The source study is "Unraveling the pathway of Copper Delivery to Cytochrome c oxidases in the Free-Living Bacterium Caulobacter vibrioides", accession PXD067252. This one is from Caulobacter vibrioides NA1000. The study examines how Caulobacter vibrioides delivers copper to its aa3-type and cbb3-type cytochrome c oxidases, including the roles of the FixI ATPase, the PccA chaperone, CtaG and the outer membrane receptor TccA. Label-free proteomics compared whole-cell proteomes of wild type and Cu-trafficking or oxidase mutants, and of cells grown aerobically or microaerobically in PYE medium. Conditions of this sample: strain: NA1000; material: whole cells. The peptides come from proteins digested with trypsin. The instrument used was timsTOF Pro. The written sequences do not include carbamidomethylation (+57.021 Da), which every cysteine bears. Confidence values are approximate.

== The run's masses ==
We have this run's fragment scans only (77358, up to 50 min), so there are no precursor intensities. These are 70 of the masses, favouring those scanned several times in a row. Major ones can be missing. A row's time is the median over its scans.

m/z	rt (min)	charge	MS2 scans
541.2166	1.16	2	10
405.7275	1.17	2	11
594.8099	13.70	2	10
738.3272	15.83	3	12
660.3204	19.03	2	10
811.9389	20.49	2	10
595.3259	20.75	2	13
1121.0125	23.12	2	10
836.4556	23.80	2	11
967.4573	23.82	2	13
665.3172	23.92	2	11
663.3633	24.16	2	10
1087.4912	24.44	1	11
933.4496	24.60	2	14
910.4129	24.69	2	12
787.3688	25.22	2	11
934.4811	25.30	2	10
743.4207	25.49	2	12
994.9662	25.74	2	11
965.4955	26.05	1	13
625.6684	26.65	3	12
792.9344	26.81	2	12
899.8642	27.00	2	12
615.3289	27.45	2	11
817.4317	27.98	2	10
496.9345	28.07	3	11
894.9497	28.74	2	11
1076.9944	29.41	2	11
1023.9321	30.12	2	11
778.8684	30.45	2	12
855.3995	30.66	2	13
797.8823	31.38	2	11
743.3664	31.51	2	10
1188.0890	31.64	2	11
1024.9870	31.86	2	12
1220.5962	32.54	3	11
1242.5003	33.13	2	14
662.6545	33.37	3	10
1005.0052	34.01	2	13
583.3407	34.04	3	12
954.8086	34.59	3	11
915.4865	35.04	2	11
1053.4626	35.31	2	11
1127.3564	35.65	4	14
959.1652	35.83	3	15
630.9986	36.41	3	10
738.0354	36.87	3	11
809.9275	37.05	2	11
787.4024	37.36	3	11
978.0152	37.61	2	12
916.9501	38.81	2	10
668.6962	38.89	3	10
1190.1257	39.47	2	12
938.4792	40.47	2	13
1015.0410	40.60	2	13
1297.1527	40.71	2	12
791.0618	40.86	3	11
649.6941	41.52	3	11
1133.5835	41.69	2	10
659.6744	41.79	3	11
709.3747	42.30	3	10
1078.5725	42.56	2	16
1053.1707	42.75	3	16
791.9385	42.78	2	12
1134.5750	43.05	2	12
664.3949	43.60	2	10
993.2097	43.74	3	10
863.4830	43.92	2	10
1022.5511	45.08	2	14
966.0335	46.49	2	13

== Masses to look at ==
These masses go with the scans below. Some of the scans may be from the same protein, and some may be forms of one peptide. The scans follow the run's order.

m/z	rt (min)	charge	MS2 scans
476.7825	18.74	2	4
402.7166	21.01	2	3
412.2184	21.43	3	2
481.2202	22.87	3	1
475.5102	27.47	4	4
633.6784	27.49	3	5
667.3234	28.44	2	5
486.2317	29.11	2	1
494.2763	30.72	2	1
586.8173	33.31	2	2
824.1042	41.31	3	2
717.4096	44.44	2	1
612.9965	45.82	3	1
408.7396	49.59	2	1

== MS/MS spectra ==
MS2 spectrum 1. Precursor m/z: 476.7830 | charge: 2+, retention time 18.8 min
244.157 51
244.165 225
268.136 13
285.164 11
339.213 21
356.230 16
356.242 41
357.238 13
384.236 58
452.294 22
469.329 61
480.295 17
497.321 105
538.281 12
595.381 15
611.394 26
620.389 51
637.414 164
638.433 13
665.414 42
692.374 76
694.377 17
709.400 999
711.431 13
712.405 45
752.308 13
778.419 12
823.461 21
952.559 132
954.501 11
Assignments: 244.165 = y2 | 285.164 = b2 | 384.236 = b3 | 497.321 = b4 | 709.400 = b6 | 480.295 = b4-NH3 | 692.374 = b6-NH3 | 356.242 = a3 | 952.559 = precursor
What it could be:
1) RQVLPDPK (prob. 98%)

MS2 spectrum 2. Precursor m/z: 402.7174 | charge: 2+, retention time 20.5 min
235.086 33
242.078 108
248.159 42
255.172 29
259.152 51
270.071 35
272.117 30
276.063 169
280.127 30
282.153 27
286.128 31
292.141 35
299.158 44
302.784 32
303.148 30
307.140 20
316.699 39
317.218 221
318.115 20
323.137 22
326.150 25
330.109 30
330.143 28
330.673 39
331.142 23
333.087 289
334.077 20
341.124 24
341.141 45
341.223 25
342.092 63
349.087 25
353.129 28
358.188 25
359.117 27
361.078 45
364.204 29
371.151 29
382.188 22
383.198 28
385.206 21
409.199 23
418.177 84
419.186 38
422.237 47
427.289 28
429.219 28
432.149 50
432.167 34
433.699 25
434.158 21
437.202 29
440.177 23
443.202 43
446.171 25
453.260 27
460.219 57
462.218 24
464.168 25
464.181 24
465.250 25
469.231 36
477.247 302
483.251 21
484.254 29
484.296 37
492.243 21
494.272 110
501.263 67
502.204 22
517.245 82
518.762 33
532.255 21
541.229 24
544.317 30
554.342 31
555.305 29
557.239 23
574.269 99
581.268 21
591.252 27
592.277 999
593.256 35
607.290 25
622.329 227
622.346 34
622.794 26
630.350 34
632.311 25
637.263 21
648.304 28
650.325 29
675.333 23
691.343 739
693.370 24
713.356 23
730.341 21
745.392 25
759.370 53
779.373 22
Assignments: 317.218 = y3 | 477.247 = y4 | 592.277 = y5 | 691.343 = y6 | 460.219 = y4-NH3 | 574.269 = y5-H2O | 331.142 = internal CGL | 333.087 = internal DCG | 446.171 = internal DCGL
What it could be:
1) LVDCGLK (prob. 95%)

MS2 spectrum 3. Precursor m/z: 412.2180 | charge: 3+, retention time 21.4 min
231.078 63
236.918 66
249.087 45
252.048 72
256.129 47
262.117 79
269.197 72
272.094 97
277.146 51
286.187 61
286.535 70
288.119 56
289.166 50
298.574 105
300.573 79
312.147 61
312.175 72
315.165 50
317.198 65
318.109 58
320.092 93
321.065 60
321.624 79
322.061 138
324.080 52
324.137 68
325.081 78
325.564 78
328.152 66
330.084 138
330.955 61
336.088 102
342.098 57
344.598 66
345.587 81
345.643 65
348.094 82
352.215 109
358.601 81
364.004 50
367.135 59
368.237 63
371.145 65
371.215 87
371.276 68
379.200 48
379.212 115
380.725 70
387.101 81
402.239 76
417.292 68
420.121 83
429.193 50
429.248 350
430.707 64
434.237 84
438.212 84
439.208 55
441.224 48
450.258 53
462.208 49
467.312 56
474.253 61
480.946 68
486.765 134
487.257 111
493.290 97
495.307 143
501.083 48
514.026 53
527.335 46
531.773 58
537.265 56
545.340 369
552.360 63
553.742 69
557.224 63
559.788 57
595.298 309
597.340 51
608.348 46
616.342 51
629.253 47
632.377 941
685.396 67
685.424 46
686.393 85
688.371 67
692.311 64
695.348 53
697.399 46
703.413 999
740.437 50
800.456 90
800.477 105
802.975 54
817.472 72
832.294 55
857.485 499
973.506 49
Assignments: 545.340 = y4 | 632.377 = y5 | 703.413 = y6 | 352.215 = y6^2 | 800.456 = y7 | 857.485 = y8 | 429.248 = y8^2 | 486.765 = y9^2 | 379.200 = y10^3 | 286.187 = y2-NH3 | 527.335 = y4-H2O | 685.396 = y6-H2O | 686.393 = y6-NH3 | 559.788 = y10-NH3^2 | 256.129 = internal PAS | 288.119 = internal ASE
What it could be:
1) VYDGPASELKR (prob. 99%)

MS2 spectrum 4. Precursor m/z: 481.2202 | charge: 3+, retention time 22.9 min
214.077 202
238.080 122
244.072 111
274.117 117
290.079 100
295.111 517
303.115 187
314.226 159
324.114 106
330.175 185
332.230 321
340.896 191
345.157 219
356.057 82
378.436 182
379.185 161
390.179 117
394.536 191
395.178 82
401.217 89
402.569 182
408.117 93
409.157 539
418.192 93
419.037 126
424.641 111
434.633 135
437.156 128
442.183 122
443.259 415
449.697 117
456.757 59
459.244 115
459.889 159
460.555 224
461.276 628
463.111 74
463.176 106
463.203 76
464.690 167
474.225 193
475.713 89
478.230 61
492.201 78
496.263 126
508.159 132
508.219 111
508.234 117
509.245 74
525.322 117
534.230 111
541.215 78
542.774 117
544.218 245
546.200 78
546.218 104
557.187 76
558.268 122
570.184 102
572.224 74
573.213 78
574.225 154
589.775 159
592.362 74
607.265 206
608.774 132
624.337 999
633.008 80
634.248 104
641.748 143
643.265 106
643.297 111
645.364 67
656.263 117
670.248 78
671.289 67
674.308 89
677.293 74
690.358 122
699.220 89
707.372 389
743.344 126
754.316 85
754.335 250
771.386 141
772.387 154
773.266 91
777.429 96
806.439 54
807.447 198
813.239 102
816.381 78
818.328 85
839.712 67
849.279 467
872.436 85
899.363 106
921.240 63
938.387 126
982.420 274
Assignments: 332.230 = y3 | 461.276 = y4 | 624.337 = y5 | 771.386 = y6 | 295.111 = b2 | 409.157 = b3 | 572.224 = b4 | 671.289 = b5 | 818.328 = b6 | 443.259 = y4-H2O | 754.335 = y6-NH3 | 345.157 = b3-CH4SO | 508.219 = b4-CH4SO | 643.297 = a5 | 459.889 = precursor-CH4SO^3 | 478.230 = internal YEGK
What it could be:
1) FM[Oxidation]NYVM[Oxidation]YEGKK (prob. 99%)

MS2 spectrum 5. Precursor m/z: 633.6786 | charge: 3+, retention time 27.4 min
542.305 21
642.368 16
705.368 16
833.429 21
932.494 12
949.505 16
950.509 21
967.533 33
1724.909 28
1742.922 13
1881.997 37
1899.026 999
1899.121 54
Assignments: 642.368 = y5 | 967.533 = y8 | 1742.922 = y16 | 542.305 = b6 | 705.368 = b7 | 833.429 = b8 | 932.494 = b9 | 1724.909 = b16 | 950.509 = y8-NH3 | 1899.026 = precursor
What it could be:
1) RVGGATYQVPVEVRPDR (prob. 90%)

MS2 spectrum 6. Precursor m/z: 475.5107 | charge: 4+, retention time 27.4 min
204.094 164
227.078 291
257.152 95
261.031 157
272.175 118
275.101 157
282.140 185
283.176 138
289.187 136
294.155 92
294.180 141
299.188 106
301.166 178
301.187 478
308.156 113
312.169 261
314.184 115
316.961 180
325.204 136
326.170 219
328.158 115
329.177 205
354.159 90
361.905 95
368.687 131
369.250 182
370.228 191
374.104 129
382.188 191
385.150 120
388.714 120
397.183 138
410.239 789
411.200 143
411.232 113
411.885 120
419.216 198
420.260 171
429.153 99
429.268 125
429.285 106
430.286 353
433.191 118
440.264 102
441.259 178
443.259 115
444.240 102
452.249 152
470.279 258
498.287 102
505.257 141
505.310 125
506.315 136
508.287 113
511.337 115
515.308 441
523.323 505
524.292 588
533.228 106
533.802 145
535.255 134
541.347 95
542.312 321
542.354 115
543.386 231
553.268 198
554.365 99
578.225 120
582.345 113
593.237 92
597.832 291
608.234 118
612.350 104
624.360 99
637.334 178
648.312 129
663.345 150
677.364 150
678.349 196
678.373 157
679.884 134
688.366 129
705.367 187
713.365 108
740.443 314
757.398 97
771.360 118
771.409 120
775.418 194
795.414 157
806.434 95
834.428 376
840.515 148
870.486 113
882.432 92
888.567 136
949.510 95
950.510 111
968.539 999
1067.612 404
Assignments: 771.409 = y6 | 870.486 = y7 | 533.802 = y9^2 | 597.832 = y10^2 | 441.259 = b5 | 705.367 = b7 | 624.360 = y5-H2O | 949.510 = y8-H2O | 950.510 = y8-NH3 | 524.292 = b6-H2O
What it could be:
1) RVGGATYQVPVEVRPDR (prob. 90%)

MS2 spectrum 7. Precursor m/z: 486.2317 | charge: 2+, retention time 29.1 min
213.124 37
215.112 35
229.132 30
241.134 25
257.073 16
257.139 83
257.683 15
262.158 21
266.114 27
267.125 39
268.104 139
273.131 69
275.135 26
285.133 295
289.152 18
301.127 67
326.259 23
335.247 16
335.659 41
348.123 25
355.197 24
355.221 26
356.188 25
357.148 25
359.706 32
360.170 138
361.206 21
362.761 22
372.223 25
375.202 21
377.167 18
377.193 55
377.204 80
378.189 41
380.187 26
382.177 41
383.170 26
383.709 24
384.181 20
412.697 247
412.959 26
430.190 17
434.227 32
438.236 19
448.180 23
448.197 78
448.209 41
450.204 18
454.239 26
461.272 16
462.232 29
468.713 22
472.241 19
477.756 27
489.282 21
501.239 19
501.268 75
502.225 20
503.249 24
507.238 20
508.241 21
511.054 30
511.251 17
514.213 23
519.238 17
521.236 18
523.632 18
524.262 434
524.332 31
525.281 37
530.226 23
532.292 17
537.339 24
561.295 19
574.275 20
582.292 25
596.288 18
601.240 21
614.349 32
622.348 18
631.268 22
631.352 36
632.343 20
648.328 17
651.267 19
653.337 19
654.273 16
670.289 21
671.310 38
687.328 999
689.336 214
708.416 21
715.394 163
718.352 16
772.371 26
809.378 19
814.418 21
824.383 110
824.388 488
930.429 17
Assignments: 377.193 = y3 | 524.262 = y4 | 687.328 = y5 | 824.388 = y6 | 412.697 = y6^2 | 285.133 = b2 | 448.197 = b3 | 360.170 = y3-NH3 | 507.238 = y4-NH3 | 670.289 = y5-NH3 | 335.659 = y5-NH3^2 | 267.125 = b2-H2O | 430.190 = b3-H2O | 257.139 = a2 | 273.131 = internal HY-CO | 301.127 = internal HY | 382.177 = internal YFA
What it could be:
1) FHYFAMR (prob. 98%)
Another precursor seems to contribute: AWTLEQPK/2 at m/z 486.76, with 372.223 = y3 | 501.268 = y4 | 614.349 = y5 | 715.394 = y6

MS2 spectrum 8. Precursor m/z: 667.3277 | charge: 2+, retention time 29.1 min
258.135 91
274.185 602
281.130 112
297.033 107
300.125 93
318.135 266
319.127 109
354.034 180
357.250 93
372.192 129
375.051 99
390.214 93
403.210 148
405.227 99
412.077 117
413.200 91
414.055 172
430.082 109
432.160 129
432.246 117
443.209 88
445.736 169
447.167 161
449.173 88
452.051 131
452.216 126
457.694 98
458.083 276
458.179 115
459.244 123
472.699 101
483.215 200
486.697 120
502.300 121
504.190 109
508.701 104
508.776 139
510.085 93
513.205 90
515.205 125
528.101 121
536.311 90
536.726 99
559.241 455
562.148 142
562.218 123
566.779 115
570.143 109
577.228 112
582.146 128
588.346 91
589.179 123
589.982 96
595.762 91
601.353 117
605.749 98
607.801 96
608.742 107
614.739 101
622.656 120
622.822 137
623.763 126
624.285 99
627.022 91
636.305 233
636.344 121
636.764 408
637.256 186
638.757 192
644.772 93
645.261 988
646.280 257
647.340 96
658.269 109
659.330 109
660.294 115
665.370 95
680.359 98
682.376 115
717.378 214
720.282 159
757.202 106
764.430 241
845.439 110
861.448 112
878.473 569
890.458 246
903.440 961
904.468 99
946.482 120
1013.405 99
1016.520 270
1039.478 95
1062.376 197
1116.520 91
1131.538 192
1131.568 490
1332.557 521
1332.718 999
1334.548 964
Assignments: none made
What it could be: not identified

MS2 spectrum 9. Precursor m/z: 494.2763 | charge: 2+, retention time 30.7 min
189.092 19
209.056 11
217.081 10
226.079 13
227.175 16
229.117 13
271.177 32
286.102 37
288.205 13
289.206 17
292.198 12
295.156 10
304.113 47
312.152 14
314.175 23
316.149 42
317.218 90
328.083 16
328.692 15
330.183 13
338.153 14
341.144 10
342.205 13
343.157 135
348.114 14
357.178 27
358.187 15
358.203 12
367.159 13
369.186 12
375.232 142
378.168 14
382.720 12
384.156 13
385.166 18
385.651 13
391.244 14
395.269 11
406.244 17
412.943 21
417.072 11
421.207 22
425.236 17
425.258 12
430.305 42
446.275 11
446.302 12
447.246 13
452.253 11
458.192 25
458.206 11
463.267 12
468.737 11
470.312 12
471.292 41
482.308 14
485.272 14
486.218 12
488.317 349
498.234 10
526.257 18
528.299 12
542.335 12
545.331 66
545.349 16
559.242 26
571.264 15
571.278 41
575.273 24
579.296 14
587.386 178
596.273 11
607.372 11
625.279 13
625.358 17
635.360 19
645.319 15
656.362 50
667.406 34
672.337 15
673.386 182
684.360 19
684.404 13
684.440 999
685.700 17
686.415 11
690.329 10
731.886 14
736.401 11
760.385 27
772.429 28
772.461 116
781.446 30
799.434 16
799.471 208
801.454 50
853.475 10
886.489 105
Assignments: 288.205 = y2 | 375.232 = y3 | 488.317 = y4 | 587.386 = y5 | 684.440 = y6 | 799.471 = y7 | 886.489 = y8 | 304.113 = b3 | 271.177 = y2-NH3 | 358.203 = y3-NH3 | 470.312 = y4-H2O | 471.292 = y4-NH3 | 667.406 = y6-NH3 | 781.446 = y7-H2O | 286.102 = b3-H2O | 485.272 = precursor-H2O^2 | 312.152 = internal DPV | 425.236 = internal DPVL
What it could be:
1) TSDPVLSIR (prob. 99%)
Another precursor seems to contribute: TDVQDIIGK/2 at m/z 494.77, with 217.081 = b2 | 316.149 = b3 | 317.218 = y3 | 545.331 = y5 | 673.386 = y6

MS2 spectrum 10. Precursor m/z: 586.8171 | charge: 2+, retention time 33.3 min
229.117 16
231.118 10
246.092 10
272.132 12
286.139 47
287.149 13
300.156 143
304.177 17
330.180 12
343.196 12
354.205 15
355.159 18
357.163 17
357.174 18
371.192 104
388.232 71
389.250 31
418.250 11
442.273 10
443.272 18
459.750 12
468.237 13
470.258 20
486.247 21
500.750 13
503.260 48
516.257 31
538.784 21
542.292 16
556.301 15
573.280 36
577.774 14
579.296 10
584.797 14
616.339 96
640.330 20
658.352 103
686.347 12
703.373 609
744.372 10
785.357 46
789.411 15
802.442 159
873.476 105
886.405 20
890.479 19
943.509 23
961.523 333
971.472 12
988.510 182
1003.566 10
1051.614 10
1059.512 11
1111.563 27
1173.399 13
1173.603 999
Assignments: 388.232 = y3 | 503.260 = y4 | 616.339 = y5 | 703.373 = y6 | 802.442 = y7 | 873.476 = y8 | 988.510 = y9 | 300.156 = b3 | 371.192 = b4 | 470.258 = b5 | 272.132 = y2-NH3 | 686.347 = y6-NH3 | 971.472 = y9-NH3 | 486.247 = y9-NH3^2 | 542.292 = y10-H2O^2 | 343.196 = a4 | 229.117 = internal LD | 286.139 = internal DAV
What it could be:
1) ALDAVSLDVNR (prob. 99%)

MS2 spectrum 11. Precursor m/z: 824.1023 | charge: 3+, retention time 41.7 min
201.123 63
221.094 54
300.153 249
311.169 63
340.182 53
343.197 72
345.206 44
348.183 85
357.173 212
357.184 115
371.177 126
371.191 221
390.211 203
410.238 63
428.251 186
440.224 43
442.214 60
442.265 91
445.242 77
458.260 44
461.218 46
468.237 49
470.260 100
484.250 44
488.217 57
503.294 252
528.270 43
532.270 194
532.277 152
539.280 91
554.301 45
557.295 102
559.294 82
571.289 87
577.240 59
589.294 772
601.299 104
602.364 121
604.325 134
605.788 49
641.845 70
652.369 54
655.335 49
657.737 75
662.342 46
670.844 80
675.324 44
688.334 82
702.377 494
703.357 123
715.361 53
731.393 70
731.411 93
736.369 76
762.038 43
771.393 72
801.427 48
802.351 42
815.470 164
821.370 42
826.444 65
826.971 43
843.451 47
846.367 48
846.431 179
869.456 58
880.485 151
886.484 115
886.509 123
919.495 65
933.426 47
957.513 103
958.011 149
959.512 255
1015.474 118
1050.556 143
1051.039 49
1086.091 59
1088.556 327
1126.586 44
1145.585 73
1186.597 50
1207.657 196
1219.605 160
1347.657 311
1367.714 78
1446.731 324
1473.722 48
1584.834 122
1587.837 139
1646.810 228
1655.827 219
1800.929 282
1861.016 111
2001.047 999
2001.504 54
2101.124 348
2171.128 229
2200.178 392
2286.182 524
Relative to scan 10, the neutral mass is about 1297.67 Da heavier. The peaks in common include scan 10's b3, b4 and b5. Shifted by that mass: scan 10's y4 to 1800.929 (y18 here), y6 to 2001.047 (y20 here), y8 to 2171.128 (y22 here), y9 to 2286.182 (y23 here).
Assignments: 348.183 = y4 | 532.270 = y6 | 589.294 = y7 | 702.377 = y8 | 815.470 = y9 | 886.509 = y10 | 843.451 = y17^2 | 1800.929 = y18 | 957.513 = y19^2 | 2001.047 = y20 | 1050.556 = y21^2 | 2171.128 = y22 | 1086.091 = y22^2 | 2286.182 = y23 | 300.153 = b3 | 371.191 = b4 | 470.260 = b5 | 557.295 = b6 | 670.844 = b13^2 | 736.369 = b14^2 | 1584.834 = b15 | 1655.827 = b16 | 571.289 = y7-H2O | 869.456 = y10-NH3 | 539.280 = b6-H2O | 652.369 = b7-H2O | 662.342 = b13-NH3^2 | 343.197 = a4 | 442.265 = a5 | 958.011 = y19^2+i
What it could be:
1) ALDAVSLDVNRGEMIALIGPSGSGK (prob. 99%)
Another precursor seems to contribute: TVVGAMELDEVLSQR/2 at m/z 823.92, with 201.123 = b2 | 390.211 = y3 | 428.251 = b5 | 503.294 = y4 | 559.294 = b6 | 602.364 = y5 | 688.334 = b7 | 846.431 = y7 | 959.512 = y8 | 1088.556 = y9 | 1219.605 = y10 | 1347.657 = y12 | 1446.731 = y13

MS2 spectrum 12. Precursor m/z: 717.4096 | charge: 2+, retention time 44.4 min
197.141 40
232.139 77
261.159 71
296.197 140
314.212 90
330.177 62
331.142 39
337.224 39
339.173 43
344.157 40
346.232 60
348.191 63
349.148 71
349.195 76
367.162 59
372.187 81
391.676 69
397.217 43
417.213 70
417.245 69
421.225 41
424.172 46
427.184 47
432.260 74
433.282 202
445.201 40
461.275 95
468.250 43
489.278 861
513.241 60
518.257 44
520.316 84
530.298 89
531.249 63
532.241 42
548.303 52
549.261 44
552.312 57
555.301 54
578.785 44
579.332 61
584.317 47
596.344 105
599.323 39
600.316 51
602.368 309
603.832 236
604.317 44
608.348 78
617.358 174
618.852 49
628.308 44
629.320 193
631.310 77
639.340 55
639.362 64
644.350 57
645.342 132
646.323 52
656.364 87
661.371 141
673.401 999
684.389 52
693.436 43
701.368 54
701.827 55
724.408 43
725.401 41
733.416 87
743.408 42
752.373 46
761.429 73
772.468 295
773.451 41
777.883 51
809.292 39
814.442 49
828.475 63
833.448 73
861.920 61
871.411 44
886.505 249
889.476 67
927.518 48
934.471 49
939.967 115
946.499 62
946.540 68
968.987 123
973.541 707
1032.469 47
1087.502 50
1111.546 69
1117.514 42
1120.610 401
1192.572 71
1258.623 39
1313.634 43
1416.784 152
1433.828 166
Assignments: 232.139 = y2 | 432.260 = y4 | 489.278 = y5 | 602.368 = y6 | 673.401 = y7 | 772.468 = y8 | 886.505 = y9 | 973.541 = y10 | 1120.610 = y11 | 617.358 = y12^2 | 314.212 = b3 | 461.275 = b4 | 548.303 = b5 | 761.429 = b7 | 656.364 = y7-NH3 | 608.348 = y12-H2O^2 | 296.197 = b3-H2O | 530.298 = b5-H2O | 644.350 = b6-H2O | 743.408 = b7-H2O | 814.442 = b8-H2O | 927.518 = b9-H2O | 433.282 = a4 | 520.316 = a5 | 261.159 = internal LF | 348.191 = internal SLF | 372.187 = internal SNVA
What it could be:
1) LSLFSNVALGSLGR (prob. 99%)

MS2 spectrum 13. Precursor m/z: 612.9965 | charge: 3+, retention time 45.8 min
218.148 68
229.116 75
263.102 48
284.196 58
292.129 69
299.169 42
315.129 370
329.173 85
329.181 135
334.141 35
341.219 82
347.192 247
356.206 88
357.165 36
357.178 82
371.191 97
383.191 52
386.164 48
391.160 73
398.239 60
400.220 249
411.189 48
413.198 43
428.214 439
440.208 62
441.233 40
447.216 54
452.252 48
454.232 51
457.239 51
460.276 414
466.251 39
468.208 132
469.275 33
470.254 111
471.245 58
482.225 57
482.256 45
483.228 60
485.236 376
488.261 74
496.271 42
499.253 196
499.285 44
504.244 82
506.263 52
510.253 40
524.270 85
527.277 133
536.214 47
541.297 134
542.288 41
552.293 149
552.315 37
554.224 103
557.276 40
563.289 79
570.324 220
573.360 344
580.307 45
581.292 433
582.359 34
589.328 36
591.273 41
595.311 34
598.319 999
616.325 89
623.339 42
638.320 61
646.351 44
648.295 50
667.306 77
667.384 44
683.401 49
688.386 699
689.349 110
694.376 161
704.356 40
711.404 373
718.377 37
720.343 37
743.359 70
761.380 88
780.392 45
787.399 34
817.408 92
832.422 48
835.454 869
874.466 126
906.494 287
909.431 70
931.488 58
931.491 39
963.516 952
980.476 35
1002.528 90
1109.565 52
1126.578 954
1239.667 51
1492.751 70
Assignments: 218.148 = y2 | 347.192 = y3 | 460.276 = y4 | 573.360 = y5 | 688.386 = y6 | 835.454 = y7 | 906.494 = y8 | 963.516 = y9 | 482.256 = y9^2 | 1126.578 = y10 | 1239.667 = y11 | 371.191 = b4 | 485.236 = b5 | 598.319 = b6 | 711.404 = b7 | 874.466 = b8 | 931.488 = b9 | 1002.528 = b10 | 329.181 = y3-H2O | 468.208 = b5-NH3 | 580.307 = b6-H2O | 581.292 = b6-NH3 | 694.376 = b7-NH3 | 457.239 = a5 | 570.324 = a6 | 229.116 = internal DI | 263.102 = internal FD | 292.129 = internal YGA | 315.129 = internal AEN | 334.141 = internal AFD | 341.219 = internal NII | 357.178 = internal ENI | 391.160 = internal GAFD | 428.214 = internal AENI | 471.245 = internal DILE
What it could be:
1) AVAENIIYGAFDILEAK (prob. 99%)

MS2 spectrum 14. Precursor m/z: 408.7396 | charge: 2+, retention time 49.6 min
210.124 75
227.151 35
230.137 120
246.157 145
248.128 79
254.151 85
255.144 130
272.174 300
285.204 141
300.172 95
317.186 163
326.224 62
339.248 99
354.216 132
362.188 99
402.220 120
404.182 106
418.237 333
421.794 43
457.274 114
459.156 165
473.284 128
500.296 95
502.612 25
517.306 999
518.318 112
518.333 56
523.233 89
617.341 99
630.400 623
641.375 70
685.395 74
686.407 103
Assignments: 246.157 = y2 | 418.237 = y4 | 517.306 = y5 | 630.400 = y6 | 300.172 = b2 | 500.296 = b4 | 272.174 = a2
What it could be:
1) WLVTAAR (prob. 99%)

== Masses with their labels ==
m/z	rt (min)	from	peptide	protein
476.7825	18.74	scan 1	RQVLPDPK	rpsG
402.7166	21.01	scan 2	LVDCGLK	Cytokinin riboside 5'-monophosphate phosphoribohydrolase (A0A0H3C6P1)
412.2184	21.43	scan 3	VYDGPASELKR	phnC
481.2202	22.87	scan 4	FM[Oxidation]NYVM[Oxidation]YEGKK	rpsG
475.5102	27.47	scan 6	RVGGATYQVPVEVRPDR	rpsG
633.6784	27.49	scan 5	RVGGATYQVPVEVRPDR	rpsG
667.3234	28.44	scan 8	unlabelled	-
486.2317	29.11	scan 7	FHYFAMR	Cytokinin riboside 5'-monophosphate phosphoribohydrolase (A0A0H3C6P1)
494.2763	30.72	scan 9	TSDPVLSIR	phnC
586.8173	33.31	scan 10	ALDAVSLDVNR	phnC
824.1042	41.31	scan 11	ALDAVSLDVNRGEMIALIGPSGSGK	phnC
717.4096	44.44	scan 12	LSLFSNVALGSLGR	phnC
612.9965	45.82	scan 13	AVAENIIYGAFDILEAK	rpsG
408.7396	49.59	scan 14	WLVTAAR	rpsG

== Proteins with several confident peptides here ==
- Scans 1, 4, 5, 6, 13 and 14: 5 peptides of Small ribosomal subunit protein uS7 (rpsG, B8H415). These scans cover residues 10-17, 26-53, 80-96 and 104-110 of its 157 residues.
- Scans 2 and 7: 2 peptides of Cytokinin riboside 5'-monophosphate phosphoribohydrolase (CCNA_00853, A0A0H3C6P1). These scans cover residues 153-159 and 244-250 of its 255 residues.
- Scans 3, 9, 10, 11 and 12: 5 peptides of Phosphonates import ATP-binding protein PhnC (phnC, Q9AB70). These scans cover residues 2-10, 21-45, 102-115 and 233-243 of its 264 residues.